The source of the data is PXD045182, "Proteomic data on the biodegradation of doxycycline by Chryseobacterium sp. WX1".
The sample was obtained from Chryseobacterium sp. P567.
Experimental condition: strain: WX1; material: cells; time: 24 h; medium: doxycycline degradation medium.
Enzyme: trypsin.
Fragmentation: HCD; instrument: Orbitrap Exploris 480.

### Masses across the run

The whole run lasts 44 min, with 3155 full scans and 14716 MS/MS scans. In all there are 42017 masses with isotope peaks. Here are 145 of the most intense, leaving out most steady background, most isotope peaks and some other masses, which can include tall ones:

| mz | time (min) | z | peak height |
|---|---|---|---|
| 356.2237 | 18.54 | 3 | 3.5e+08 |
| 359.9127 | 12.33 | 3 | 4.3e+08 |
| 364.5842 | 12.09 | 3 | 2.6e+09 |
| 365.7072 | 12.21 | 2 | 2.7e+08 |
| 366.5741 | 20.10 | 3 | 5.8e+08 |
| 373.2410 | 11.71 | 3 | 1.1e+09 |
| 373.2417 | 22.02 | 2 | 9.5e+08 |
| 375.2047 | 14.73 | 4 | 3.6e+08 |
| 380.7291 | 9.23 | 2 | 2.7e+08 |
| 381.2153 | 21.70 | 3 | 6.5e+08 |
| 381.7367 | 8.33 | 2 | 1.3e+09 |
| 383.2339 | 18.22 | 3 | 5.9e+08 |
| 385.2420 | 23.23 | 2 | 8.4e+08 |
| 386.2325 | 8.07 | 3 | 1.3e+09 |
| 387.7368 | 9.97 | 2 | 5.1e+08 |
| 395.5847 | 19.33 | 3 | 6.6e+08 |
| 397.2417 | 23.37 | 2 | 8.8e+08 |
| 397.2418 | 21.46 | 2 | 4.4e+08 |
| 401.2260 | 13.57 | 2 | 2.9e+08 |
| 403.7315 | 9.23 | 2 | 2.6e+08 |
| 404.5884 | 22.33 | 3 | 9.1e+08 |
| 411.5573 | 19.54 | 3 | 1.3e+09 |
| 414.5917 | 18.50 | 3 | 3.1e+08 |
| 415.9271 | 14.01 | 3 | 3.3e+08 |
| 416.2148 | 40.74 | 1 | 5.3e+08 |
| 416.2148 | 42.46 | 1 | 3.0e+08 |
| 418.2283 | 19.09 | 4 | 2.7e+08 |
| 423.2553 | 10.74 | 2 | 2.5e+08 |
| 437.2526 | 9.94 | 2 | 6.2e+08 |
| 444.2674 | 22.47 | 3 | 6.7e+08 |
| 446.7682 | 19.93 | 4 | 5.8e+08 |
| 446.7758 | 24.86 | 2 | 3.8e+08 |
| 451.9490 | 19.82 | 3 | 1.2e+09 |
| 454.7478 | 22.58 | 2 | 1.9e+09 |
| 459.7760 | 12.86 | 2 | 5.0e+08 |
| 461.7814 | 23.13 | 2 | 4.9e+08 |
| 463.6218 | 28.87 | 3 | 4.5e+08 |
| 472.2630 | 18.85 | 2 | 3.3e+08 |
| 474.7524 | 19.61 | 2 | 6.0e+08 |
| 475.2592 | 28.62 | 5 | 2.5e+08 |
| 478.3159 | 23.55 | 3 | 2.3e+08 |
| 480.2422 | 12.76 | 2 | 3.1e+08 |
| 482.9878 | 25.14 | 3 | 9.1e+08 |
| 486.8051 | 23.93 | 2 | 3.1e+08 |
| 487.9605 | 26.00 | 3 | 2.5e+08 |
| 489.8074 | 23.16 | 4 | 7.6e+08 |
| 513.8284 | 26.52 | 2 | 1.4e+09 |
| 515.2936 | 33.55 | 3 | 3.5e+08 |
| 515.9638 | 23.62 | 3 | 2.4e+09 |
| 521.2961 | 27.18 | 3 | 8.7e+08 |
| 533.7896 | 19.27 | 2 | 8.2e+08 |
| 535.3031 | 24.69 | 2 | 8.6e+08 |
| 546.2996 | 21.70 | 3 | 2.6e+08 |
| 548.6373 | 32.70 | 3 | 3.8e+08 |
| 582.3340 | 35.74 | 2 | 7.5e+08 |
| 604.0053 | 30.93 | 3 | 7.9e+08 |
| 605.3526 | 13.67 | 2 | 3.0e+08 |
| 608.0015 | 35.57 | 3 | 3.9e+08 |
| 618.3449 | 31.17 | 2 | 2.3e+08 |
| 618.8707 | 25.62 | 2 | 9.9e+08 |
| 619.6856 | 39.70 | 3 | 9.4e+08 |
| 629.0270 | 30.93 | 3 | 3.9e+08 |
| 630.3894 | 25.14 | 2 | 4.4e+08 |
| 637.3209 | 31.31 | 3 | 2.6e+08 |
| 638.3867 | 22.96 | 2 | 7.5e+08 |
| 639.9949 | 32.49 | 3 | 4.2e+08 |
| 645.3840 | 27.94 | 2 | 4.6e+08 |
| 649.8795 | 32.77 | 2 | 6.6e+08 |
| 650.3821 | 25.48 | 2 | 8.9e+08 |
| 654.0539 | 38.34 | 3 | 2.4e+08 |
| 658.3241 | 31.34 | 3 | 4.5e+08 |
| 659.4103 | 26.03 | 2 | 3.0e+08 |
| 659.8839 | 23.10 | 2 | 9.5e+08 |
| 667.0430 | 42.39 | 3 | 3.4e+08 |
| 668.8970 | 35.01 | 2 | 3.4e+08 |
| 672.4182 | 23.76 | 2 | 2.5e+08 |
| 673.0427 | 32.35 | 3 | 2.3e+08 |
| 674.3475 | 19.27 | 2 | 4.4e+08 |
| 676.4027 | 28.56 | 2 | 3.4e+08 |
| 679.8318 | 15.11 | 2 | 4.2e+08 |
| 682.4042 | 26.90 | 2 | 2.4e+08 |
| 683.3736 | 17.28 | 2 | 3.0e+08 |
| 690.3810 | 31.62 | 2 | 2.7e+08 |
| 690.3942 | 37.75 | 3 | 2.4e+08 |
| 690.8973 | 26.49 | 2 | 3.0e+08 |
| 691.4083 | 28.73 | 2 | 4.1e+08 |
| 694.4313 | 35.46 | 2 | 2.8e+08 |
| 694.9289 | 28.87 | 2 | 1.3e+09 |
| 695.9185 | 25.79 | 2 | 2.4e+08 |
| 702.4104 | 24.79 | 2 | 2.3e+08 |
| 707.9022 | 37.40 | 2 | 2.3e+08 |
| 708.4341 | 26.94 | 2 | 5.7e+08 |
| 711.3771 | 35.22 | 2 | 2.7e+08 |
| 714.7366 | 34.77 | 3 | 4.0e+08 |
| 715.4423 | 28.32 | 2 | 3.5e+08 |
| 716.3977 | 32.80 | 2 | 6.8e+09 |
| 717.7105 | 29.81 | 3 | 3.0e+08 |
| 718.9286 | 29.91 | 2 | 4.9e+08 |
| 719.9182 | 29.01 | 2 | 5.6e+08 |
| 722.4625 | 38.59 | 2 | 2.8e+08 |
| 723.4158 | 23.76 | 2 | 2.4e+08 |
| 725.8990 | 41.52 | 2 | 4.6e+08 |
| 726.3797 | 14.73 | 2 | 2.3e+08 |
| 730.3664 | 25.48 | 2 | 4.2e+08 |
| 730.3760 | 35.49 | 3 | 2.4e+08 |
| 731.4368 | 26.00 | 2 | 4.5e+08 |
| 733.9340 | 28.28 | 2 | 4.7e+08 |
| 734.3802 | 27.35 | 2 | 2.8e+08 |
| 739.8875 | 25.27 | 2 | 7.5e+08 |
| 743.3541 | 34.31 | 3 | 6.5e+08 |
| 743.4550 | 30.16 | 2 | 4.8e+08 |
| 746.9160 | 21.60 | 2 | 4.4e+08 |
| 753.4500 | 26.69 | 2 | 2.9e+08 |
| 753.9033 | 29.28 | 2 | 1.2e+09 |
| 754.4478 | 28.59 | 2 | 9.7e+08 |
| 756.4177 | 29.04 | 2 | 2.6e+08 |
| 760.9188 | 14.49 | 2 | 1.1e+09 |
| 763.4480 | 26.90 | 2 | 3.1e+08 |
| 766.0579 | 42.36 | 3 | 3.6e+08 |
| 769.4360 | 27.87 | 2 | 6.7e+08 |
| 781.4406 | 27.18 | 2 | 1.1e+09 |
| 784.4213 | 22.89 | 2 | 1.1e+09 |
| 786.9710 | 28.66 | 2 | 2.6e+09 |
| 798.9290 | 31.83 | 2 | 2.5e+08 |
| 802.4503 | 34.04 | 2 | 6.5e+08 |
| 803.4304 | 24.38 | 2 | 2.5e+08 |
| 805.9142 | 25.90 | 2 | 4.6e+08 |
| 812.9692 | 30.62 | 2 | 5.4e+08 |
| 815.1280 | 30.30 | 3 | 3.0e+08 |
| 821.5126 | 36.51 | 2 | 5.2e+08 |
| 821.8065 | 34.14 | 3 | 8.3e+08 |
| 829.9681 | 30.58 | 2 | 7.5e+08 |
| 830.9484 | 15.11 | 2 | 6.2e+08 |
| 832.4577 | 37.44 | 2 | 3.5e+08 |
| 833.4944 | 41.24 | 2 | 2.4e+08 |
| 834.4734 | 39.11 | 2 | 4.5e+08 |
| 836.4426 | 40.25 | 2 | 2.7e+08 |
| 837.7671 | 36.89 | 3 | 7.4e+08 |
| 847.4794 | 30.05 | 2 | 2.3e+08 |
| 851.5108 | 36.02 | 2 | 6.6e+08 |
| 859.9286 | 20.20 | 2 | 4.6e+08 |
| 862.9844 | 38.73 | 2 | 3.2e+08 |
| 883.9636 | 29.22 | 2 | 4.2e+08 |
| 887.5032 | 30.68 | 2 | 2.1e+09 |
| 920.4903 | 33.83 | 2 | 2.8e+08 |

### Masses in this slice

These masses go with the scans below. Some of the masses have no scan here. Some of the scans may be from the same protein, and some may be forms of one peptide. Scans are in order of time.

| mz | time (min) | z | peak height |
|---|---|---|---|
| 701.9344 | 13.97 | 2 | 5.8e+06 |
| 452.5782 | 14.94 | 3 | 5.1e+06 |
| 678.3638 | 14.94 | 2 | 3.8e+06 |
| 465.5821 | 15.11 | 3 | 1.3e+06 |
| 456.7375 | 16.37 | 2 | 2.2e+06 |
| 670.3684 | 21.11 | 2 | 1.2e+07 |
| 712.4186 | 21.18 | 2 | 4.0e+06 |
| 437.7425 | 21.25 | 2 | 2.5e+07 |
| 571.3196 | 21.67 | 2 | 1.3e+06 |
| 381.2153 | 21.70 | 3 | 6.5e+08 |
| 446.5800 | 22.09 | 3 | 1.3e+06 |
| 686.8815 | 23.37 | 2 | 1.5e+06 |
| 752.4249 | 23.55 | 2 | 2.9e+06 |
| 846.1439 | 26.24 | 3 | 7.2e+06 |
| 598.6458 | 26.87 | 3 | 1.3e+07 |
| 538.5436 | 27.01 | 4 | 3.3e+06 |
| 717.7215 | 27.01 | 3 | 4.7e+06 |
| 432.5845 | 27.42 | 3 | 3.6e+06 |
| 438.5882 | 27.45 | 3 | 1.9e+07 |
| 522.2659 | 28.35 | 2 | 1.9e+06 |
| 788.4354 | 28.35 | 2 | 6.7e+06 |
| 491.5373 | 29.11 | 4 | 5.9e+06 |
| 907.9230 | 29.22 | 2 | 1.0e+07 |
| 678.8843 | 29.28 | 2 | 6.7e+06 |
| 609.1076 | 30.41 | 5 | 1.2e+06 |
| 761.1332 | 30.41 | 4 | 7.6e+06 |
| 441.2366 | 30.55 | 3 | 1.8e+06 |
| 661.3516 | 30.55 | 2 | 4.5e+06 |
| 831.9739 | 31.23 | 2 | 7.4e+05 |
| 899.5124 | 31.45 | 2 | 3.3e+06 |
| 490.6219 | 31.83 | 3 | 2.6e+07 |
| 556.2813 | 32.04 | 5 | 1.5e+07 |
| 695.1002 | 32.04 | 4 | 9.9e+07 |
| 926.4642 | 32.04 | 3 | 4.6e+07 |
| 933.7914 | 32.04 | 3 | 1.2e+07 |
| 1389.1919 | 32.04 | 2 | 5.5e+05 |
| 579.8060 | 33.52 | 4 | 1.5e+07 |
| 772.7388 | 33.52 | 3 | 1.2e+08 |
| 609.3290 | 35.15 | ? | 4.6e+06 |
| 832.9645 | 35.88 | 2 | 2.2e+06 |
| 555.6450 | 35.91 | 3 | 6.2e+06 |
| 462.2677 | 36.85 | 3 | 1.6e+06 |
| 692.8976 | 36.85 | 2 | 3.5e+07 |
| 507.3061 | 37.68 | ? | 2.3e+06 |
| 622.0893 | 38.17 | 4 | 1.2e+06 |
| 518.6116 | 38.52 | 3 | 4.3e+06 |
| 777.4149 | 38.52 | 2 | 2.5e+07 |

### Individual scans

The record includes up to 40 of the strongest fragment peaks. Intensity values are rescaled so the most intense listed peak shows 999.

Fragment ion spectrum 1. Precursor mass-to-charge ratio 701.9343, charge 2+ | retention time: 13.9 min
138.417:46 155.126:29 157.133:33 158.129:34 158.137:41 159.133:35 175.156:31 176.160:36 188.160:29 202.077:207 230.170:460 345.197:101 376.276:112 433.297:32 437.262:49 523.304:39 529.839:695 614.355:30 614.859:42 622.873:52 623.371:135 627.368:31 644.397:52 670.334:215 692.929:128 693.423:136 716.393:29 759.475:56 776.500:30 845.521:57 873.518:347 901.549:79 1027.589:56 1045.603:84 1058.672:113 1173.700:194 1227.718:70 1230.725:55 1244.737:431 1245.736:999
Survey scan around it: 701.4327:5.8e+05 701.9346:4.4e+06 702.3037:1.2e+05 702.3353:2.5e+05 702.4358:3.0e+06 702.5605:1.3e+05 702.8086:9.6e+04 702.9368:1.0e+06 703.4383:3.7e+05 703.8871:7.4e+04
Best match: (tmt)-DK(tmt)GNPGK(tmt)
Assignment confidence: about even
Fragment ions:
376.276: y1+
433.297: y2+
644.397: y4+
1058.672: y6+
529.839: y6++
345.197: b1+
759.475: b3+
873.518: b4+
437.262: b4++
1027.589: b6+
627.368: y4-NH3+
845.521: a4+
692.929: parent-H2O++
693.423: parent-NH3++
230.170: whole tag

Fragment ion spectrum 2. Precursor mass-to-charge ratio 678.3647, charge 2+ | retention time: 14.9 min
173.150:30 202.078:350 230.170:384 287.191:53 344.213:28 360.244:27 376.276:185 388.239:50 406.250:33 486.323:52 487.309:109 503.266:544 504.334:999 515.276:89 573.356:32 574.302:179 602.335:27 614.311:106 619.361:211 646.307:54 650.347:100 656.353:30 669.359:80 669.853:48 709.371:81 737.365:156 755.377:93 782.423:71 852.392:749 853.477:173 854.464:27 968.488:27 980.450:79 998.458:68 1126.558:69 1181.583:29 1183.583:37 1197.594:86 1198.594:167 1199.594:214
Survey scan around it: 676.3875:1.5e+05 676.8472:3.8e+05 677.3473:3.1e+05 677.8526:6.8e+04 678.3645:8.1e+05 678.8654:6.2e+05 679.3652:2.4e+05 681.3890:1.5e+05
Best match: (tmt)-GTDAYN(deam)QK(tmt)
Assignment confidence: almost certain
Fragment ions:
376.276: y1+
504.334: y2+
619.361: y3+
782.423: y4+
968.488: y6+
287.191: b1+
388.239: b2+
503.266: b3+
574.302: b4+
737.365: b5+
852.392: b6+
980.450: b7+
486.323: y2-H2O+
487.309: y2-NH3+
602.335: y3-NH3+
360.244: a2+
709.371: a5+
669.359: parent-H2O++
669.853: parent-NH3++
230.170: whole tag

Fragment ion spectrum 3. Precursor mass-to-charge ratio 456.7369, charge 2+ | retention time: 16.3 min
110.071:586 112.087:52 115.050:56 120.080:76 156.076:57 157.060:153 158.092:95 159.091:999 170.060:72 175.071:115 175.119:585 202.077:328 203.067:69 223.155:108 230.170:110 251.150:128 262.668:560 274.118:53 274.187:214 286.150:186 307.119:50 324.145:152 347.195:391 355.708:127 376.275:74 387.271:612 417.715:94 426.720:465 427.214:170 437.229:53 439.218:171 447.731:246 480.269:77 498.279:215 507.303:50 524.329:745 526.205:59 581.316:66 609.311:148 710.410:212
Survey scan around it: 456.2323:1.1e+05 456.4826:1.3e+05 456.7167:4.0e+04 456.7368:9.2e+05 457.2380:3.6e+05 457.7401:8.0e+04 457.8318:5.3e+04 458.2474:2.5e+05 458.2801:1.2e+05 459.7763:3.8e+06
Best match: SDWHIVR
Assignment confidence: almost certain
Fragment ions:
175.119: y1+
274.187: y2+
387.271: y3+
524.329: y4+
262.668: y4++
710.410: y5+
355.708: y5++
203.067: b2+
526.205: b4+
158.092: y1-NH3+
507.303: y4-NH3+
347.195: y5-NH3++
175.071: a2+
447.731: parent-H2O++
223.155: internal-HI-CO
251.150: internal-HI
324.145: internal-WH
437.229: internal-WHI
110.071: immonium H
112.087: immonium R-NH3
159.091: immonium W

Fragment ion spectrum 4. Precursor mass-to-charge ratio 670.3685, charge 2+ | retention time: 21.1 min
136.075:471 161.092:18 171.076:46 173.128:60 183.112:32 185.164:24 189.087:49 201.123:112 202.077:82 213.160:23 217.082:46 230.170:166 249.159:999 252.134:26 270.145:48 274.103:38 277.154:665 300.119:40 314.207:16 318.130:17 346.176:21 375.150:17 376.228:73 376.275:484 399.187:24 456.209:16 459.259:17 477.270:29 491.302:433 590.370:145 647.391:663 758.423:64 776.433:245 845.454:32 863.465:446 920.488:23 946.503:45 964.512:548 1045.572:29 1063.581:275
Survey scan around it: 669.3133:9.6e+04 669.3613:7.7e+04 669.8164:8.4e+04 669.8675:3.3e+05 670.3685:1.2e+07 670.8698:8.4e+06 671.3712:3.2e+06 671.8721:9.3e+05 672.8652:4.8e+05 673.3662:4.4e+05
Best match: YIVTSEGVDK(tmt)
Assignment confidence: almost certain
Fragment ions:
376.275: y1+
491.302: y2+
590.370: y3+
647.391: y4+
776.433: y5+
863.465: y6+
964.512: y7+
1063.581: y8+
277.154: b2+
477.270: b4+
758.423: y5-H2O+
845.454: y6-H2O+
946.503: y7-H2O+
1045.572: y8-H2O+
459.259: b4-H2O+
249.159: a2+
161.092: internal-TS-CO
171.076: internal-TS-H2O
173.128: internal-VT-CO
183.112: internal-VT-H2O
185.164: internal-IV-CO
189.087: internal-TS
201.123: internal-VT
213.160: internal-IV
217.082: internal-SE
274.103: internal-SEG
300.119: internal-TSE-H2O
314.207: internal-IVT
318.130: internal-TSE
375.150: internal-TSEG
136.075: immonium Y
230.170: whole tag

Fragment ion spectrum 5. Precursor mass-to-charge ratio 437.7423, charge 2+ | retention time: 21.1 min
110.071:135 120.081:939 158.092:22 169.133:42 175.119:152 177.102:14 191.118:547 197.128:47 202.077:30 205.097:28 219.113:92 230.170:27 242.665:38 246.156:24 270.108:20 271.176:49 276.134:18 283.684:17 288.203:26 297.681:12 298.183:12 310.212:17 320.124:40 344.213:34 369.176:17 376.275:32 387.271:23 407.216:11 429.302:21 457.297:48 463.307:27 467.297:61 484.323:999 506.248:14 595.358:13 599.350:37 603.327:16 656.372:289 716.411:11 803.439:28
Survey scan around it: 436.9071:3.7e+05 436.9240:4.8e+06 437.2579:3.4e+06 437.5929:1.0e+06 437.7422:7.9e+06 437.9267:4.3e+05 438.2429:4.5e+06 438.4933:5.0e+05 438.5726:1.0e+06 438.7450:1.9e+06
Best match: AFGDPVLR
Assignment confidence: almost certain
Fragment ions:
175.119: y1+
288.203: y2+
387.271: y3+
484.323: y4+
242.665: y4++
599.350: y5+
656.372: y6+
803.439: y7+
219.113: b2+
276.134: b3+
158.092: y1-NH3+
271.176: y2-NH3+
467.297: y4-NH3+
191.118: a2+
169.133: internal-PV-CO
177.102: internal-FG-CO
197.128: internal-PV
205.097: internal-FG
270.108: internal-GDP
310.212: internal-PVL
320.124: internal-FGD
369.176: internal-GDPV
120.081: immonium F

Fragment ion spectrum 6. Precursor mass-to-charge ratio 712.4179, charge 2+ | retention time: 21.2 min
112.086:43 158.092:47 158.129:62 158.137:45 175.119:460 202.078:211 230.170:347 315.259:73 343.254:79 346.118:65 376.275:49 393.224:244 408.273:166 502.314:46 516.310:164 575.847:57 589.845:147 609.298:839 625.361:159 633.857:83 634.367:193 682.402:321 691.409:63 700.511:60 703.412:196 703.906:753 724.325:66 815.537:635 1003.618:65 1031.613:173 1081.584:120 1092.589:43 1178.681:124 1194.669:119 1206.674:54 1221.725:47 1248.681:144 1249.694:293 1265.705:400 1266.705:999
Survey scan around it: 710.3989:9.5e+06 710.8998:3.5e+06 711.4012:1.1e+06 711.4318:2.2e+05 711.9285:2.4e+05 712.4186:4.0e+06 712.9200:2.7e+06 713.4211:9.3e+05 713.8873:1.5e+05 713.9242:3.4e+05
Best match: (tmt)-IK(tmt)DSEFAR
Assignment confidence: almost certain
Fragment ions:
175.119: y1+
393.224: y3+
609.298: y5+
724.325: y6+
1081.584: y7+
343.254: b1+
700.511: b2+
815.537: b3+
1031.613: b5+
516.310: b5++
1178.681: b6+
589.845: b6++
625.361: b7++
158.092: y1-NH3+
315.259: a1+
1003.618: a5+
703.412: parent-H2O++
703.906: parent-NH3++
112.086: immonium R-NH3
230.170: whole tag

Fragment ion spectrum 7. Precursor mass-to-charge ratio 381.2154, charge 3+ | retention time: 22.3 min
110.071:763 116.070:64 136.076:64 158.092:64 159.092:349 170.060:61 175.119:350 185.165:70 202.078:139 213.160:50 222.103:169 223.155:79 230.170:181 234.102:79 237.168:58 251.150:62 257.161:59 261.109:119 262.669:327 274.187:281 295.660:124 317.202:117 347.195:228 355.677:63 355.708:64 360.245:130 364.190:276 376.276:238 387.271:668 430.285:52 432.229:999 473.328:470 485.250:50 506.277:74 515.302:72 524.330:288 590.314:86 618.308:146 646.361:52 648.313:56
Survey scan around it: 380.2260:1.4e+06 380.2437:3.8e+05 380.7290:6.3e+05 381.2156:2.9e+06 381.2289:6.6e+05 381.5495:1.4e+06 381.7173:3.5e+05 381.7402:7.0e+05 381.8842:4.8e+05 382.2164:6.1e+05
Compared with scan 3, the neutral mass is about 229.17 Da heavier. Shared peaks include that scan's y1+, y2+, y3+, y4+, y4++ and y5++. Shifted by that mass: that scan's b2+ to 432.229.
Best match: (tmt)-SDWHIVR
Assignment confidence: almost certain
Fragment ions:
175.119: y1+
274.187: y2+
387.271: y3+
524.330: y4+
262.669: y4++
355.708: y5++
317.202: b1+
432.229: b2+
618.308: b3+
158.092: y1-NH3+
257.161: y2-NH3+
347.195: y5-NH3++
590.314: a3+
185.165: internal-IV-CO
213.160: internal-IV
223.155: internal-HI-CO
251.150: internal-HI
110.071: immonium H
159.092: immonium W
230.170: whole tag

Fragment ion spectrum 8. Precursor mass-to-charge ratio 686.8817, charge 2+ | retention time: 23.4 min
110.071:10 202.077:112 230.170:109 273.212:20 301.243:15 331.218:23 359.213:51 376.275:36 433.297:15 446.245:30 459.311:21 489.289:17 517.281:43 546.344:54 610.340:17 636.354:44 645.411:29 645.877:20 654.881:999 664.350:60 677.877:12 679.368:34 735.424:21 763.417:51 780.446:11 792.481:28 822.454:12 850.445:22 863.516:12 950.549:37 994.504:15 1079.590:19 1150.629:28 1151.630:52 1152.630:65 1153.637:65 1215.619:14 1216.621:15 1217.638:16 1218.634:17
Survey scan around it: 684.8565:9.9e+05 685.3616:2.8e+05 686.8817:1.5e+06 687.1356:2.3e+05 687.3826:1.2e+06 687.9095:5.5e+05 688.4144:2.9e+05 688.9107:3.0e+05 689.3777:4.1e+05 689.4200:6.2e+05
Best match: (tmt)-ESAFVSM(ox)K(tmt)
Assignment confidence: almost certain
Fragment ions:
376.275: y1+
610.340: y3+
359.213: b1+
446.245: b2+
517.281: b3+
664.350: b4+
763.417: b5+
850.445: b6+
459.311: y2-CH4SO+
546.344: y3-CH4SO+
645.411: y4-CH4SO+
792.481: y5-CH4SO+
863.516: y6-CH4SO+
950.549: y7-CH4SO+
331.218: a1+
489.289: a3+
636.354: a4+
735.424: a5+
822.454: a6+
654.881: parent-CH4SO++
677.877: parent-H2O++
230.170: whole tag

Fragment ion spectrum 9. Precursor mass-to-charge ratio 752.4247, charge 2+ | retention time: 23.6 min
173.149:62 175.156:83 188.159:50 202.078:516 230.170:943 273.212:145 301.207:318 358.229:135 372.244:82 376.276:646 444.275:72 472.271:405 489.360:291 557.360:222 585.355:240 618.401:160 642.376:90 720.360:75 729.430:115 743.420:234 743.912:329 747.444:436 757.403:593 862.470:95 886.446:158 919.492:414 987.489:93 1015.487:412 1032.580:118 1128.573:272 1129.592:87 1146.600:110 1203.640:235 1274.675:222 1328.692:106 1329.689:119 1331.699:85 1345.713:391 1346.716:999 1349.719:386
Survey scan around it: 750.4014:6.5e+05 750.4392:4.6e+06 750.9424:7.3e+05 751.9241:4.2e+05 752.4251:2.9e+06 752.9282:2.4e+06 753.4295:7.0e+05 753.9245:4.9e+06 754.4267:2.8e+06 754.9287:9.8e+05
Best match: (tmt)-AGNIGDEEIK(tmt)
Assignment confidence: almost certain
Fragment ions:
376.276: y1+
489.360: y2+
618.401: y3+
747.444: y4+
862.470: y5+
919.492: y6+
1032.580: y7+
1203.640: y9+
301.207: b1+
358.229: b2+
472.271: b3+
585.355: b4+
642.376: b5+
757.403: b6+
886.446: b7+
1015.487: b8+
1128.573: b9+
729.430: y4-H2O+
1129.592: y8-NH3+
273.212: a1+
444.275: a3+
557.360: a4+
987.489: a8+
743.420: parent-H2O++
743.912: parent-NH3++
230.170: whole tag

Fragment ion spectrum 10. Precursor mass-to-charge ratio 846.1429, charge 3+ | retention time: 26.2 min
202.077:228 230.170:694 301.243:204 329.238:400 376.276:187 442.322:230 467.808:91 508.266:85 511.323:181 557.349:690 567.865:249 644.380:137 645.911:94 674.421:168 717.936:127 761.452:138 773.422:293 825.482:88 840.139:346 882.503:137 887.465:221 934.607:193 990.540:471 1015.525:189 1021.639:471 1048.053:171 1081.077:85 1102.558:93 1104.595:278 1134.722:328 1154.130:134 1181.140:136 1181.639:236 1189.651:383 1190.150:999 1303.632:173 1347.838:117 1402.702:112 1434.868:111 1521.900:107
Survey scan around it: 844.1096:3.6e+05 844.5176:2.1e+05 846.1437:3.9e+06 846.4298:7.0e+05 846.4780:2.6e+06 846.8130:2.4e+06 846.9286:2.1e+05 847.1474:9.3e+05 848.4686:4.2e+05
Best match: (tmt)-VLDSENQSSGGVLSSNK(tmt)K(tmt)
Assignment confidence: almost certain
Fragment ions:
376.276: y1+
934.607: y4+
467.808: y4++
1021.639: y5+
511.323: y5++
1134.722: y6+
567.865: y6++
645.911: y8++
1347.838: y9+
674.421: y9++
1434.868: y10+
717.936: y10++
1521.900: y11+
761.452: y11++
825.482: y12++
882.503: y13++
990.540: y15++
1048.053: y16++
1104.595: y17++
329.238: b1+
442.322: b2+
557.349: b3+
644.380: b4+
773.422: b5+
887.465: b6+
1015.525: b7+
1102.558: b8+
1303.632: b11+
1402.702: b12+
1081.077: b17++
301.243: a1+
840.139: parent-H2O+++
230.170: whole tag

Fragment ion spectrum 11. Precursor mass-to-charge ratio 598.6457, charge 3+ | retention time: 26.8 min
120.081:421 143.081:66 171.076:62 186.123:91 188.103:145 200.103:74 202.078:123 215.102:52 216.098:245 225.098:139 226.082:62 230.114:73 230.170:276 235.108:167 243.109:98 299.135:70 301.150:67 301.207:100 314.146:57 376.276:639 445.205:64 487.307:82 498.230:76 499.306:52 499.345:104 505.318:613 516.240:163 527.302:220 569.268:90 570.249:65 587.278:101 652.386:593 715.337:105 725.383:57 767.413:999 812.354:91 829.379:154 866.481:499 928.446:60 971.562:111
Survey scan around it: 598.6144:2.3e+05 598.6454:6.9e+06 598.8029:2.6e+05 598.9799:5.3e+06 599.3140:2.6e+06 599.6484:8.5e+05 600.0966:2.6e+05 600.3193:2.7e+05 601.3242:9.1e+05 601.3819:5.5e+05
Best match: NTTQAAQNVVDFEK(tmt)
Assignment confidence: almost certain
Fragment ions:
376.276: y1+
505.318: y2+
652.386: y3+
767.413: y4+
866.481: y5+
216.098: b2+
445.205: b4+
516.240: b5+
587.278: b6+
715.337: b7+
829.379: b8+
928.446: b9+
487.307: y2-H2O+
299.135: b3-H2O+
498.230: b5-H2O+
569.268: b6-H2O+
570.249: b6-NH3+
812.354: b8-NH3+
188.103: a2+
143.081: internal-AA
200.103: internal-QA
215.102: internal-VD
230.114: internal-TQ
243.109: internal-QN
301.150: internal-TQA
314.146: internal-AQN
120.081: immonium F
230.170: whole tag

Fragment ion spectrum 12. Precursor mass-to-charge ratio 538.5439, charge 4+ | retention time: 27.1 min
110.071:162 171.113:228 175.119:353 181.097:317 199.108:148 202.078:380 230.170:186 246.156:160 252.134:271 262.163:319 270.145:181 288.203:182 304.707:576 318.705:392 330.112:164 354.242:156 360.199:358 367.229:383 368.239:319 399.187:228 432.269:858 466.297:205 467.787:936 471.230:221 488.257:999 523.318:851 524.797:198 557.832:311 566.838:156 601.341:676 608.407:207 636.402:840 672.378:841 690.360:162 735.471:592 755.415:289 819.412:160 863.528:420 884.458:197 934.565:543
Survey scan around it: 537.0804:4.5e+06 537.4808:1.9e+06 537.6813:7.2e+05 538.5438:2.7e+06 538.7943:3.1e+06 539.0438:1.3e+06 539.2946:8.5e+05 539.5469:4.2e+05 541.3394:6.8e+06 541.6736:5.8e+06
Best match: (tmt)-HVGIVQAPTAEM(ox)ALQNAR
Assignment confidence: almost certain
Fragment ions:
175.119: y1+
246.156: y2+
360.199: y3+
488.257: y4+
601.341: y5+
672.378: y6+
819.412: y7+
367.229: b1+
466.297: b2+
523.318: b3+
262.163: b3++
636.402: b4+
318.705: b4++
735.471: b5+
368.239: b5++
863.528: b6+
432.269: b6++
934.565: b7+
467.787: b7++
566.838: b9++
471.230: y4-NH3+
755.415: y7-CH4SO+
884.458: y17-NH3++
557.832: b9-H2O++
608.407: a4+
171.113: internal-GI
181.097: internal-PT-H2O
199.108: internal-PT
252.134: internal-APT-H2O
270.145: internal-APT
399.187: internal-PTAE
110.071: immonium H
230.170: whole tag

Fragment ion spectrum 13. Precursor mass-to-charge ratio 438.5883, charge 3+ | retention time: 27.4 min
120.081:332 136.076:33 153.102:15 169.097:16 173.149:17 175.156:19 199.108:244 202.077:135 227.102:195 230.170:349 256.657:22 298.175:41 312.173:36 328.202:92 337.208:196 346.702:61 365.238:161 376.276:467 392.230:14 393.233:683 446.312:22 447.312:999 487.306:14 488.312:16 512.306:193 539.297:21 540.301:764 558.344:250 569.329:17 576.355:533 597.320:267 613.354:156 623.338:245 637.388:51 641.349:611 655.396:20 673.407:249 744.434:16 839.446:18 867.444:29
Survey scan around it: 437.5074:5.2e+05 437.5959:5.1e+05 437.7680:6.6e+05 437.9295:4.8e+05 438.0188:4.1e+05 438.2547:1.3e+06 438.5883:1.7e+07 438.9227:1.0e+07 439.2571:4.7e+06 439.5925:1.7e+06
Best match: (tmt)-YFTPEAK(tmt)
Assignment confidence: almost certain
Fragment ions:
376.276: y1+
447.312: y2+
576.355: y3+
673.407: y4+
337.208: y4++
393.233: b1+
540.301: b2+
641.349: b3+
867.444: b5+
558.344: y3-H2O+
655.396: y4-H2O+
328.202: y4-H2O++
623.338: b3-H2O+
365.238: a1+
512.306: a2+
613.354: a3+
839.446: a5+
199.108: internal-TP
227.102: internal-PE
120.081: immonium F
136.076: immonium Y
230.170: whole tag

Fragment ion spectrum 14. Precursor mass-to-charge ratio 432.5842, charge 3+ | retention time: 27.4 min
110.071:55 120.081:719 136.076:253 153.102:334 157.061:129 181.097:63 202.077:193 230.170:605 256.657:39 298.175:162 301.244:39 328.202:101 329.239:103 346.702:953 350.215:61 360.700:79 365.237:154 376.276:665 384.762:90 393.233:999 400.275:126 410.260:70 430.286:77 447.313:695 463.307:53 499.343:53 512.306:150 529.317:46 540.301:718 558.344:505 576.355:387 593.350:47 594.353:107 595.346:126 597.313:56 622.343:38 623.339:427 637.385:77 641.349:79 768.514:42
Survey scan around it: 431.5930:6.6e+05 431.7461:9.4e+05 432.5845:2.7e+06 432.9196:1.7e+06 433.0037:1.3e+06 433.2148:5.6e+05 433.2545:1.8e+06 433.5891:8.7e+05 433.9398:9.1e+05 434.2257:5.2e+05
Best match: (tmt)-YFTPE(-h2o)AK(tmt)
Assignment confidence: about even
Other possibilities: (tmt)-YFT(-h2o)PEAK(tmt) - less likely
The peaks do not settle the modification site.
Fragment ions (first sequence):
376.276: y1+
447.313: y2+
558.344: y3+
328.202: y4++
393.233: b1+
540.301: b2+
641.349: b3+
430.286: y2-NH3+
637.385: y4-H2O+
623.339: b3-H2O+
365.237: a1+
512.306: a2+
120.081: immonium F
136.076: immonium Y
230.170: whole tag

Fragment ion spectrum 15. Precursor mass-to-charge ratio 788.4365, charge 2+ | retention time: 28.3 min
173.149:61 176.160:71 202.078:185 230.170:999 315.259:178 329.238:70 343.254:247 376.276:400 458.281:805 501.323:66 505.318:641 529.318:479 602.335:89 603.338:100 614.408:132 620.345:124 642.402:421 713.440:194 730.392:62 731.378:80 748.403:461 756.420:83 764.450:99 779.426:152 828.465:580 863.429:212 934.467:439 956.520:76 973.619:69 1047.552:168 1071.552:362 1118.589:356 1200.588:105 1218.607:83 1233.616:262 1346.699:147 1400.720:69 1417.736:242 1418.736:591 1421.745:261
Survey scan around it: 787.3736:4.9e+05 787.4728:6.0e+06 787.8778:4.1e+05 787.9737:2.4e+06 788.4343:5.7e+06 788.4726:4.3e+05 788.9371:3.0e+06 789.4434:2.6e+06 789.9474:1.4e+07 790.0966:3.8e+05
Best match: (tmt)-LDAIADQDEK(tmt)
Assignment confidence: almost certain
Fragment ions:
376.276: y1+
505.318: y2+
620.345: y3+
748.403: y4+
863.429: y5+
934.467: y6+
1047.552: y7+
1118.589: y8+
1233.616: y9+
343.254: b1+
458.281: b2+
529.318: b3+
642.402: b4+
713.440: b5+
828.465: b6+
956.520: b7+
1071.552: b8+
1200.588: b9+
602.335: y3-H2O+
730.392: y4-H2O+
731.378: y4-NH3+
315.259: a1+
501.323: a3+
614.408: a4+
779.426: parent-H2O++
230.170: whole tag

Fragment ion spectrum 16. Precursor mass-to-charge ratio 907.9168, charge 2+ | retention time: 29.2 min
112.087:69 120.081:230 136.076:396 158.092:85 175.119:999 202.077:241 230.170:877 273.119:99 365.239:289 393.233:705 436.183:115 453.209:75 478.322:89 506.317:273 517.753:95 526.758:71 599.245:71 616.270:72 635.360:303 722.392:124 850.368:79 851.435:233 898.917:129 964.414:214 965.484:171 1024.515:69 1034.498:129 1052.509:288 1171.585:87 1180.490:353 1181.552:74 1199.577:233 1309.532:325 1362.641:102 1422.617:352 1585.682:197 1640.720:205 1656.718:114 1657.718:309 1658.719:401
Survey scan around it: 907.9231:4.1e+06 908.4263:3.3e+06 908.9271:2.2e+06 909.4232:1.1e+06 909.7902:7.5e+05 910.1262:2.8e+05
Best match: (tmt)-YIESENSFYYDR
Assignment confidence: highly likely
Fragment ions:
175.119: y1+
453.209: y3+
616.270: y4+
850.368: y6+
964.414: y7+
1180.490: y9+
1309.532: y10+
1422.617: y11+
393.233: b1+
506.317: b2+
635.360: b3+
722.392: b4+
851.435: b5+
965.484: b6+
1052.509: b7+
1199.577: b8+
1362.641: b9+
1640.720: b11+
158.092: y1-NH3+
273.119: y2-NH3+
436.183: y3-NH3+
599.245: y4-NH3+
1034.498: b7-H2O+
365.239: a1+
478.322: a2+
1024.515: a7+
1171.585: a8+
898.917: parent-H2O++
112.087: immonium R-NH3
120.081: immonium F
136.076: immonium Y
230.170: whole tag

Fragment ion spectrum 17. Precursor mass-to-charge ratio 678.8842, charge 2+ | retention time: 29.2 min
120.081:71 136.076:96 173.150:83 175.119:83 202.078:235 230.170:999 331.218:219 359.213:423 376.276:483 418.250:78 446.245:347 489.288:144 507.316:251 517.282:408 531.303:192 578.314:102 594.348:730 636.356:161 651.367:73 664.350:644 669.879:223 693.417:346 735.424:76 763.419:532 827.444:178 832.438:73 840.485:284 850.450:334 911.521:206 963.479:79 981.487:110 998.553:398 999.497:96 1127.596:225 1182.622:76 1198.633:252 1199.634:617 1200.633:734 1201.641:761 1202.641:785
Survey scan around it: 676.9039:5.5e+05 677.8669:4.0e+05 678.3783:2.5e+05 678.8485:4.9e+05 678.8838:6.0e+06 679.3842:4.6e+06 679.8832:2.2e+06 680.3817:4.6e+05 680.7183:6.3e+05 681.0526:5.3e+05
Against scan 8, the neutral mass is about 16.00 Da lighter. Shared peaks include scan 8's b1+, b2+, b3+, b4+, b5+, b6+ and y1+. Moved by the same mass: that scan's y3+ to 594.348.
Best match: (tmt)-ESAFVSMK(tmt)
Assignment confidence: almost certain
Fragment ions:
376.276: y1+
507.316: y2+
594.348: y3+
693.417: y4+
840.485: y5+
911.521: y6+
998.553: y7+
359.213: b1+
446.245: b2+
517.282: b3+
664.350: b4+
763.419: b5+
850.450: b6+
981.487: b7+
832.438: b6-H2O+
963.479: b7-H2O+
331.218: a1+
418.250: a2+
489.288: a3+
636.356: a4+
735.424: a5+
669.879: parent-H2O++
120.081: immonium F
230.170: whole tag

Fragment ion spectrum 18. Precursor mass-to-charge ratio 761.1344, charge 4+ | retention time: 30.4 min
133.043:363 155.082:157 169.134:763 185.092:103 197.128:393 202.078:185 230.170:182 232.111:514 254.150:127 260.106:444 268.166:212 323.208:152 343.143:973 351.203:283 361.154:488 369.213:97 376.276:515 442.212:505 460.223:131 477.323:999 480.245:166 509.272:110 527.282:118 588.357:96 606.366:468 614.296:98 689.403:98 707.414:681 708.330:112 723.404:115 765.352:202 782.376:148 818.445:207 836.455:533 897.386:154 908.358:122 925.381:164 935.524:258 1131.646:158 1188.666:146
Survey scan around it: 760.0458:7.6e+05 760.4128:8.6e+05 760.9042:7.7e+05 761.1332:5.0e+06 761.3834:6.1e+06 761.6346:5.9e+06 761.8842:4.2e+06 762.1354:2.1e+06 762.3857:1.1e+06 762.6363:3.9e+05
Best match: C(cam)VTVPGPVENNGC(cam)PVATTGPVVETETK(tmt)
Assignment confidence: highly likely
Fragment ions:
376.276: y1+
477.323: y2+
606.366: y3+
707.414: y4+
836.455: y5+
935.524: y6+
1131.646: y8+
1188.666: y9+
260.106: b2+
361.154: b3+
460.223: b4+
614.296: b6+
588.357: y3-H2O+
689.403: y4-H2O+
818.445: y5-H2O+
343.143: b3-H2O+
442.212: b4-H2O+
133.043: a1+
232.111: a2+
155.082: internal-PG
169.134: internal-VP-CO
197.128: internal-VP
254.150: internal-VPG
268.166: internal-PVA
351.203: internal-VPGP
369.213: internal-PVAT
480.245: internal-PGPVE
527.282: internal-PVATTG
230.170: whole tag

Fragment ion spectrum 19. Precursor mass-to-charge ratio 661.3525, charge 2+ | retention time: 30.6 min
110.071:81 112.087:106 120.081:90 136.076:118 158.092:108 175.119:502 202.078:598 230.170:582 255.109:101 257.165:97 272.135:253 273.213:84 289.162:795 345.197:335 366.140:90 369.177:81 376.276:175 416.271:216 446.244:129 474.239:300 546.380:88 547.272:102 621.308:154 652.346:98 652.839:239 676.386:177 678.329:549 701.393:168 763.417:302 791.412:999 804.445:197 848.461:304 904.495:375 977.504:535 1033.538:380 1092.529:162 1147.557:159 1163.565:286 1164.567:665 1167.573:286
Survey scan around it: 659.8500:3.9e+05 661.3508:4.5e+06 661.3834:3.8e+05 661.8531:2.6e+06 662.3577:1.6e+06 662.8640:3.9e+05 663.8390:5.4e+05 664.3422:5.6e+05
Best match: (tmt)-DEFGLIENR
Assignment confidence: almost certain
Fragment ions:
175.119: y1+
289.162: y2+
701.393: y6+
848.461: y7+
977.504: y8+
345.197: b1+
474.239: b2+
621.308: b3+
678.329: b4+
791.412: b5+
904.495: b6+
1033.538: b7+
158.092: y1-NH3+
272.135: y2-NH3+
446.244: a2+
763.417: a5+
652.346: parent-H2O++
652.839: parent-NH3++
112.087: immonium R-NH3
120.081: immonium F
230.170: whole tag

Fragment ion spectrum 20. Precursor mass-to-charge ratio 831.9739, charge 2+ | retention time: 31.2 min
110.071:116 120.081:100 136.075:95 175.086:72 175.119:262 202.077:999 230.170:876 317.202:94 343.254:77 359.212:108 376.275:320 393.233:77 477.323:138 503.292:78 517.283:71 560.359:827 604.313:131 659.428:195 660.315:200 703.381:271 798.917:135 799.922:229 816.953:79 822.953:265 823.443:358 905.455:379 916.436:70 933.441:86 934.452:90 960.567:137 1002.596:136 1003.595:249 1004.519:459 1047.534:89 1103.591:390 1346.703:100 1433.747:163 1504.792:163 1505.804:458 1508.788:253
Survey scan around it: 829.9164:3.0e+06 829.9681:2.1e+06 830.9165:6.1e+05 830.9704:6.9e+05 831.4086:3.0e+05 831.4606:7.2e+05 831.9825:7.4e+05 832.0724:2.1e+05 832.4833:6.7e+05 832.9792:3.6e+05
Best match: (tmt)-EGTSVW(ox)VVPSK(tmt)
Assignment confidence: highly likely
Fragment ions:
376.275: y1+
560.359: y3+
659.428: y4+
960.567: y6+
359.212: b1+
517.283: b3+
604.313: b4+
703.381: b5+
905.455: b6+
1004.519: b7+
1103.591: b8+
230.170: whole tag

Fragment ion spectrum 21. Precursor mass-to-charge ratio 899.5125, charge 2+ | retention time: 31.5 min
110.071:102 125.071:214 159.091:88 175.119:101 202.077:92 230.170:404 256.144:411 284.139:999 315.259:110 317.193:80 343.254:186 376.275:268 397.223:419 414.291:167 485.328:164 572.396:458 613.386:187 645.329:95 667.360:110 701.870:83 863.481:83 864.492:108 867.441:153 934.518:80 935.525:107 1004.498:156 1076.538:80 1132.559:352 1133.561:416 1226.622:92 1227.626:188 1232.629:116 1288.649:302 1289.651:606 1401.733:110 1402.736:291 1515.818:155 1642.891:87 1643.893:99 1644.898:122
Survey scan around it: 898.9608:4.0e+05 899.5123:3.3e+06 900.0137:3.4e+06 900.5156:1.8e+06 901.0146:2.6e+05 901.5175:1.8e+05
Best match: (tmt)-LAAQYSAYEPVK(tmt)
Assignment confidence: almost certain
Fragment ions:
376.275: y1+
572.396: y3+
343.254: b1+
414.291: b2+
485.328: b3+
613.386: b4+
863.481: b6+
934.518: b7+
1226.622: b9+
315.259: a1+
230.170: whole tag

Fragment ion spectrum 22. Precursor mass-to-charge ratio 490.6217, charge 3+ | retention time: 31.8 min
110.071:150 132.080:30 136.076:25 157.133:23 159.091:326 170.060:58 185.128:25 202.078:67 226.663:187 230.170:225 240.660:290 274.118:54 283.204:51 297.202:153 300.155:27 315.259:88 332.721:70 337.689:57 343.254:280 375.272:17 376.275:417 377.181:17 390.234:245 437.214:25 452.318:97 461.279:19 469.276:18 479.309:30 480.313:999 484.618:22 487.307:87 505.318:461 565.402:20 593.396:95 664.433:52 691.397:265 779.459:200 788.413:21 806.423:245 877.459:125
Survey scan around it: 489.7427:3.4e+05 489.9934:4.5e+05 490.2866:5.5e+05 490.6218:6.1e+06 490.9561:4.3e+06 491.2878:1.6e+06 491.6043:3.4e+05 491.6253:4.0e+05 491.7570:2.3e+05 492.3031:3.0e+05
Best match: (tmt)-IHLADWEK(tmt)
Assignment confidence: almost certain
Fragment ions:
376.275: y1+
505.318: y2+
691.397: y3+
806.423: y4+
877.459: y5+
343.254: b1+
480.313: b2+
240.660: b2++
593.396: b3+
297.202: b3++
664.433: b4+
332.721: b4++
779.459: b5+
390.234: b5++
487.307: y2-H2O+
337.689: y3-NH3++
788.413: y4-H2O+
315.259: a1+
452.318: a2+
565.402: a3+
484.618: parent-H2O+++
157.133: internal-LA-CO
185.128: internal-LA
300.155: internal-LAD
437.214: internal-HLAD
110.071: immonium H
159.091: immonium W
230.170: whole tag

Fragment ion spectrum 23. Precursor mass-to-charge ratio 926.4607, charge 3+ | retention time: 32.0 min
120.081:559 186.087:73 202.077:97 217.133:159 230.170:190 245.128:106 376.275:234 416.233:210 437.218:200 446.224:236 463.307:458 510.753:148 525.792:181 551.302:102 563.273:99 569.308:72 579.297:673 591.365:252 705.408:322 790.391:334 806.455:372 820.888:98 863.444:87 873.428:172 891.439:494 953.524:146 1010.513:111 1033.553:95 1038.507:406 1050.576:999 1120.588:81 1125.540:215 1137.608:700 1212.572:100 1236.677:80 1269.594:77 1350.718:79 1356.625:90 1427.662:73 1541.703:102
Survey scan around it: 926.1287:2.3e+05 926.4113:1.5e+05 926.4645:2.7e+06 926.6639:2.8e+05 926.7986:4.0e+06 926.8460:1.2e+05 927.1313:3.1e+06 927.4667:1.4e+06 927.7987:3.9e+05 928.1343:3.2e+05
Best match: (tmt)-GEYPNTFSSGSANVSPFTNQSK(tmt)
Assignment confidence: almost certain
Fragment ions:
376.275: y1+
463.307: y2+
591.365: y3+
705.408: y4+
806.455: y5+
953.524: y6+
1050.576: y7+
525.792: y7++
1137.608: y8+
569.308: y8++
1236.677: y9+
1350.718: y10+
416.233: b2+
579.297: b3+
790.391: b5+
891.439: b6+
1038.507: b7+
1125.540: b8+
1212.572: b9+
1269.594: b10+
1356.625: b11+
1427.662: b12+
1541.703: b13+
1033.553: y7-NH3+
1120.588: y8-NH3+
873.428: b6-H2O+
551.302: a3+
863.444: a6+
1010.513: a7+
186.087: internal-AN
217.133: internal-PF-CO
245.128: internal-PF
120.081: immonium F
230.170: whole tag

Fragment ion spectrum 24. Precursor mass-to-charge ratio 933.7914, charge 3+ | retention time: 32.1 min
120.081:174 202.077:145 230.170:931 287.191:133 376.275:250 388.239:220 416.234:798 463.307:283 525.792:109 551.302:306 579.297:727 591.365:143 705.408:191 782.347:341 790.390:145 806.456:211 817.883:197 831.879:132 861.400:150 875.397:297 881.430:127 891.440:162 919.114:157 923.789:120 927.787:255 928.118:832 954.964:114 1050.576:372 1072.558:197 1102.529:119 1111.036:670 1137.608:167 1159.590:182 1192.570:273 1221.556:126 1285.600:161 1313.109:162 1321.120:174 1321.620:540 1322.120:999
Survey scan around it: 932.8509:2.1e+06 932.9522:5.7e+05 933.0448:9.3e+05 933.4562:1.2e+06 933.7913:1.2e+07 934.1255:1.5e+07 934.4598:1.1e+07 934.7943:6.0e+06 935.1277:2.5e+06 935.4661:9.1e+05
Best match: no confident match

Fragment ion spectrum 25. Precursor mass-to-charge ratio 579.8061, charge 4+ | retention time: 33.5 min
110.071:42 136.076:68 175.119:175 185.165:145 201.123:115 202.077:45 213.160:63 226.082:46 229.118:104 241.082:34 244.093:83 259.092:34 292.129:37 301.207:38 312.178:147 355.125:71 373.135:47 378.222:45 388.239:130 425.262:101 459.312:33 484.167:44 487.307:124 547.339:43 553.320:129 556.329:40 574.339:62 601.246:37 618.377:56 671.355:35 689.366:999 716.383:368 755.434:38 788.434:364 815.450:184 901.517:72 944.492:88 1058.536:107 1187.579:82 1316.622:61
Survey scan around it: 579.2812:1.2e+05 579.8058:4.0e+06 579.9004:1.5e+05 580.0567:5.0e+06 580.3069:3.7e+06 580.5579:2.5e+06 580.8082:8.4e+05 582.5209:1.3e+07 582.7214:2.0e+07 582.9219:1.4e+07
Best match: (tmt)-ASVSDVIVEENEVYQIHR
Assignment confidence: almost certain
Fragment ions:
175.119: y1+
312.178: y2+
425.262: y3+
553.320: y4+
716.383: y5+
815.450: y6+
944.492: y7+
1058.536: y8+
1187.579: y9+
1316.622: y10+
301.207: b1+
388.239: b2+
487.307: b3+
574.339: b4+
689.366: b5+
788.434: b6+
901.517: b7+
556.329: b4-H2O+
671.355: b5-H2O+
459.312: a3+
185.165: internal-VI-CO
201.123: internal-VE-CO
213.160: internal-VI
226.082: internal-EN-H2O
229.118: internal-VE
241.082: internal-EE-H2O
244.093: internal-EN
259.092: internal-EE
292.129: internal-YQ
355.125: internal-EEN-H2O
373.135: internal-EEN
110.071: immonium H
136.076: immonium Y

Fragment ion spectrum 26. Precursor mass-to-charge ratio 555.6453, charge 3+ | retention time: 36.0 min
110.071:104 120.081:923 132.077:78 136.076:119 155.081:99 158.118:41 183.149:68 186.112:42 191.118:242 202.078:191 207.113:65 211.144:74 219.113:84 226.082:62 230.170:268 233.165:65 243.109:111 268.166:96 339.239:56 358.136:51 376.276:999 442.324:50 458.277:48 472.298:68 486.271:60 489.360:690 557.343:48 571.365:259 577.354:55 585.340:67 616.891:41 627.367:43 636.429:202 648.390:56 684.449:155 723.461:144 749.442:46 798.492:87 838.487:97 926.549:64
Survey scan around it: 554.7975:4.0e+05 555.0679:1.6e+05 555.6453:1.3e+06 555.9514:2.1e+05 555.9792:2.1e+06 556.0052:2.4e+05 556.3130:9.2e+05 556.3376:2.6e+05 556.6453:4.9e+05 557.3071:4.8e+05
Best match: AFGPLVNQDSFIK(tmt)
Assignment confidence: almost certain
Fragment ions:
376.276: y1+
489.360: y2+
636.429: y3+
723.461: y4+
838.487: y5+
219.113: b2+
486.271: b5+
585.340: b6+
191.118: a2+
458.277: a5+
557.343: a6+
155.081: internal-GP
183.149: internal-PL-CO
211.144: internal-PL
243.109: internal-NQ
268.166: internal-GPL
358.136: internal-NQD
120.081: immonium F
230.170: whole tag

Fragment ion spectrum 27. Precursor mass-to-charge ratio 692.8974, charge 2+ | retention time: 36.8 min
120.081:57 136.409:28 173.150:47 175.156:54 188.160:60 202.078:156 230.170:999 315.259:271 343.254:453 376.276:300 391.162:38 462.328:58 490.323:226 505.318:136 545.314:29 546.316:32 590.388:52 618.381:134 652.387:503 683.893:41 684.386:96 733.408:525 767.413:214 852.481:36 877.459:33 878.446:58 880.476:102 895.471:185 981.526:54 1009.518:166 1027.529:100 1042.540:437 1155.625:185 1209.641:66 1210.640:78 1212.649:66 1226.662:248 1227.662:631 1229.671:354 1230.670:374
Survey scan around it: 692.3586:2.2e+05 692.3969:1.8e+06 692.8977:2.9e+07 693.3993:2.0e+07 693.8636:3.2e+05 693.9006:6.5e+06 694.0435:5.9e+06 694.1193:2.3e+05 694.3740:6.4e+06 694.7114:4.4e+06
Best match: (tmt)-LFQDFEK(tmt)
Assignment confidence: almost certain
Fragment ions:
376.276: y1+
505.318: y2+
652.387: y3+
767.413: y4+
895.471: y5+
1042.540: y6+
343.254: b1+
490.323: b2+
618.381: b3+
733.408: b4+
880.476: b5+
1009.518: b6+
877.459: y5-H2O+
878.446: y5-NH3+
315.259: a1+
462.328: a2+
590.388: a3+
852.481: a5+
981.526: a6+
683.893: parent-H2O++
684.386: parent-NH3++
391.162: internal-FQD
120.081: immonium F
230.170: whole tag

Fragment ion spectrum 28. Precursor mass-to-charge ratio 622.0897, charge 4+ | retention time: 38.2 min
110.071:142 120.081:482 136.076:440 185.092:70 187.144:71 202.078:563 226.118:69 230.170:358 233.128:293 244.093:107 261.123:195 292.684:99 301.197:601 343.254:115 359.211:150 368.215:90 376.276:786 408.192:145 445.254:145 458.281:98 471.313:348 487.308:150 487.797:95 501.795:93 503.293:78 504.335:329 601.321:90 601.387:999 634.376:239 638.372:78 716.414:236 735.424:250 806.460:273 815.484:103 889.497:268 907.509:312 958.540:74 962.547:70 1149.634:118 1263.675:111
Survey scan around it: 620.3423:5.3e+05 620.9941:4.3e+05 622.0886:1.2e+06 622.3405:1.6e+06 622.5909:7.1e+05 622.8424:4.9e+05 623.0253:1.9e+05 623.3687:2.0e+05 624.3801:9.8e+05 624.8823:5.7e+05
Best match: (tmt)-IQYTATIENPYFVDPQK(tmt)
Assignment confidence: almost certain
Fragment ions:
376.276: y1+
504.335: y2+
601.387: y3+
301.197: y3++
716.414: y4+
815.484: y5+
962.547: y6+
343.254: b1+
471.313: b2+
634.376: b3+
735.424: b4+
806.460: b5+
907.509: b6+
1149.634: b8+
1263.675: b9+
487.308: y2-NH3+
292.684: y3-NH3++
889.497: b6-H2O+
226.118: internal-PQ
233.128: internal-PY-CO
244.093: internal-EN
261.123: internal-PY
408.192: internal-PYF
120.081: immonium F
136.076: immonium Y
230.170: whole tag

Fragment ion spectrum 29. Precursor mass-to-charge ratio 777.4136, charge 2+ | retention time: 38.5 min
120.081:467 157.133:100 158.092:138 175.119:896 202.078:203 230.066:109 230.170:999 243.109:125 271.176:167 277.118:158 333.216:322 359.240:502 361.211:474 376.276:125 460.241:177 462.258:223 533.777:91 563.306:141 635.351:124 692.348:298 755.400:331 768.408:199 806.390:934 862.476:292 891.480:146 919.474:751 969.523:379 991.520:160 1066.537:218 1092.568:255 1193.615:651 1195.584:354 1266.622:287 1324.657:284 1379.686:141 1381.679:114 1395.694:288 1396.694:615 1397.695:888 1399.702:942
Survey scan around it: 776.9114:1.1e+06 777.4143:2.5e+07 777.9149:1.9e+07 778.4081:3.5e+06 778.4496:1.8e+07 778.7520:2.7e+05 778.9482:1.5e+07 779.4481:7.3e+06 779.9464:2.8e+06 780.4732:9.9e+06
Best match: (tmt)-MTTENIFEAIR
Assignment confidence: almost certain
Fragment ions:
175.119: y1+
359.240: y3+
635.351: y5+
862.476: y7+
991.520: y8+
1092.568: y9+
1193.615: y10+
361.211: b1+
462.258: b2+
563.306: b3+
692.348: b4+
806.390: b5+
919.474: b6+
1066.537: b7+
1195.584: b8+
1266.622: b9+
158.092: y1-NH3+
271.176: y2-NH3+
333.216: a1+
891.480: a6+
768.408: parent-H2O++
277.118: internal-FE
120.081: immonium F
230.170: whole tag

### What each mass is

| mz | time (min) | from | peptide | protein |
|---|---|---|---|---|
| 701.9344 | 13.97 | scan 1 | (tmt)-DK(tmt)GNPGK(tmt) (only a guess) | M13 family peptidase (A0A411DQS2), if the peptide is right |
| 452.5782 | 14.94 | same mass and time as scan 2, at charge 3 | (tmt)-GTDAYN(deam)QK(tmt) | OmpA family protein (A0A411DK60) |
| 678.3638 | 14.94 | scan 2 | (tmt)-GTDAYN(deam)QK(tmt) | OmpA family protein (A0A411DK60) |
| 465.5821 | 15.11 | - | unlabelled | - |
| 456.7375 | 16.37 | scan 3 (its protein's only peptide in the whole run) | SDWHIVR | Cyclic-phosphate processing Receiver domain-containing protein (A0A411DPP4) (rests on one peptide) |
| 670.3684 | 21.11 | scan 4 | YIVTSEGVDK(tmt) | 1,2-phenylacetyl-CoA epoxidase subunit B (A0A411DSN4) |
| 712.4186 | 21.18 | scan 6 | (tmt)-IK(tmt)DSEFAR | DUF3857 domain-containing protein (A0A411DK98) |
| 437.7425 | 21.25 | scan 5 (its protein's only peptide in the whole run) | AFGDPVLR | def (rests on one peptide) |
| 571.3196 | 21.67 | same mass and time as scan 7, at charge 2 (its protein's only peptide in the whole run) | (tmt)-SDWHIVR | Cyclic-phosphate processing Receiver domain-containing protein (A0A411DPP4) (rests on one peptide) |
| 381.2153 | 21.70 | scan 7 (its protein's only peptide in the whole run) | (tmt)-SDWHIVR | Cyclic-phosphate processing Receiver domain-containing protein (A0A411DPP4) (rests on one peptide) |
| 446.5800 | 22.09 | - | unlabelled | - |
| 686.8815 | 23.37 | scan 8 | (tmt)-ESAFVSM(ox)K(tmt) | Tetratricopeptide repeat protein (A0A411DNQ3) |
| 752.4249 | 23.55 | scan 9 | (tmt)-AGNIGDEEIK(tmt) | DUF3857 domain-containing protein (A0A411DK98) |
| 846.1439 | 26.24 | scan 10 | (tmt)-VLDSENQSSGGVLSSNK(tmt)K(tmt) | DUF3857 domain-containing protein (A0A411DK98) |
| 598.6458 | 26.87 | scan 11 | NTTQAAQNVVDFEK(tmt) | M13 family peptidase (A0A411DQS2) |
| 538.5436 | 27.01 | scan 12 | (tmt)-HVGIVQAPTAEM(ox)ALQNAR | 1,2-phenylacetyl-CoA epoxidase subunit B (A0A411DSN4) |
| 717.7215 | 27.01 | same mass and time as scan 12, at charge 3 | (tmt)-HVGIVQAPTAEM(ox)ALQNAR | 1,2-phenylacetyl-CoA epoxidase subunit B (A0A411DSN4) |
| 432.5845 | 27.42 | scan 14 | (tmt)-YFTPE(-h2o)AK(tmt) (only a guess) | M13 family peptidase (A0A411DQS2), if the peptide is right |
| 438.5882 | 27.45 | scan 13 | (tmt)-YFTPEAK(tmt) | M13 family peptidase (A0A411DQS2) |
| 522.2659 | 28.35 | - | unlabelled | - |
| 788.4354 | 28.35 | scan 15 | (tmt)-LDAIADQDEK(tmt) | DUF3857 domain-containing protein (A0A411DK98) |
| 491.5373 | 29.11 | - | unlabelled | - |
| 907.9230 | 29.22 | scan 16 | (tmt)-YIESENSFYYDR | Tetratricopeptide repeat protein (A0A411DNQ3) |
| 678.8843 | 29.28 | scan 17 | (tmt)-ESAFVSMK(tmt) | Tetratricopeptide repeat protein (A0A411DNQ3) |
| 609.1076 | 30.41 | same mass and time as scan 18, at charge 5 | C(cam)VTVPGPVENNGC(cam)PVATTGPVVETETK(tmt) | OmpA family protein (A0A411DK60) |
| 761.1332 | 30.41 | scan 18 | C(cam)VTVPGPVENNGC(cam)PVATTGPVVETETK(tmt) | OmpA family protein (A0A411DK60) |
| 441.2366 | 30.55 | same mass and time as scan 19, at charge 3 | (tmt)-DEFGLIENR | DUF3857 domain-containing protein (A0A411DK98) |
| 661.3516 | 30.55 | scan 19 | (tmt)-DEFGLIENR | DUF3857 domain-containing protein (A0A411DK98) |
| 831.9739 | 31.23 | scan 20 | (tmt)-EGTSVW(ox)VVPSK(tmt) | 1,2-phenylacetyl-CoA epoxidase subunit B (A0A411DSN4) |
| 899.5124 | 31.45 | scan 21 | (tmt)-LAAQYSAYEPVK(tmt) | M13 family peptidase (A0A411DQS2) |
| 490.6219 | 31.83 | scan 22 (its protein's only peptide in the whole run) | (tmt)-IHLADWEK(tmt) | Peptidase (A0A411DT54) (rests on one peptide) |
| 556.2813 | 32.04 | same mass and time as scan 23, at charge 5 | (tmt)-GEYPNTFSSGSANVSPFTNQSK(tmt) | OmpA family protein (A0A411DK60) |
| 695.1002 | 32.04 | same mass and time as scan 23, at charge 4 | (tmt)-GEYPNTFSSGSANVSPFTNQSK(tmt) | OmpA family protein (A0A411DK60) |
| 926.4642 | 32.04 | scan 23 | (tmt)-GEYPNTFSSGSANVSPFTNQSK(tmt) | OmpA family protein (A0A411DK60) |
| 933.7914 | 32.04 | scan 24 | unlabelled | - |
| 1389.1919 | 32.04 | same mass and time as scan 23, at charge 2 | (tmt)-GEYPNTFSSGSANVSPFTNQSK(tmt) | OmpA family protein (A0A411DK60) |
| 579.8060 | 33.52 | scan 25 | (tmt)-ASVSDVIVEENEVYQIHR | DUF3857 domain-containing protein (A0A411DK98) |
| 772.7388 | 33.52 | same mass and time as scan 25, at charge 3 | (tmt)-ASVSDVIVEENEVYQIHR | DUF3857 domain-containing protein (A0A411DK98) |
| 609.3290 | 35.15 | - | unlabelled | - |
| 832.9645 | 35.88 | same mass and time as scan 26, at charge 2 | AFGPLVNQDSFIK(tmt) | M13 family peptidase (A0A411DQS2) |
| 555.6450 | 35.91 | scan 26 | AFGPLVNQDSFIK(tmt) | M13 family peptidase (A0A411DQS2) |
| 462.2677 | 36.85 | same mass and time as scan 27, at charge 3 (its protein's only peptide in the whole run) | (tmt)-LFQDFEK(tmt) | DUF4252 domain-containing protein (A0A411DTZ6) (rests on one peptide) |
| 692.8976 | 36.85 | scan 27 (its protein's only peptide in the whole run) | (tmt)-LFQDFEK(tmt) | DUF4252 domain-containing protein (A0A411DTZ6) (rests on one peptide) |
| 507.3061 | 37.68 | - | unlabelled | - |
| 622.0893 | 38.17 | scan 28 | (tmt)-IQYTATIENPYFVDPQK(tmt) | DUF3857 domain-containing protein (A0A411DK98) |
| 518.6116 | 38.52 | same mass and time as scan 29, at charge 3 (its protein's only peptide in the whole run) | (tmt)-MTTENIFEAIR | Uncharacterized protein (A0A411DIZ5) (rests on one peptide) |
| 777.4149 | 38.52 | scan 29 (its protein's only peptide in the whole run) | (tmt)-MTTENIFEAIR | Uncharacterized protein (A0A411DIZ5) (rests on one peptide) |

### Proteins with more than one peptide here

- Scans 2, 18 and 23: 3 peptides of OmpA family protein (EU348_05925, A0A411DK60, Chryseobacterium indologenes). These scans cover residues 29-50, 341-367 and 412-419 of its 479 residues.
- Scans 4, 12 and 20: 3 peptides of 1,2-phenylacetyl-CoA epoxidase subunit B (EU348_20030, A0A411DSN4, Chryseobacterium indologenes). These scans cover residues 21-38 and 46-66 of its 93 residues.
- Scans 6, 9, 10, 15, 19, 25 and 28: 7 peptides of DUF3857 domain-containing protein (EU348_06140, A0A411DK98, Chryseobacterium indologenes). These scans cover residues 19-28, 31-38, 81-98, 118-135, 286-295, 398-406 and 523-539 of its 673 residues.
- Scans 8, 16 and 17: 2 peptides of Tetratricopeptide repeat protein (EU348_12335, A0A411DNQ3, Chryseobacterium indologenes). These scans cover residues 142-153 and 259-266 of its 906 residues.
- Scans 11, 13, 21 and 26: 4 peptides of M13 family peptidase (EU348_16575, A0A411DQS2, Chryseobacterium indologenes). These scans cover residues 234-247, 385-391, 572-583 and 665-677 of its 698 residues. Scans 1 and 14 may belong here too.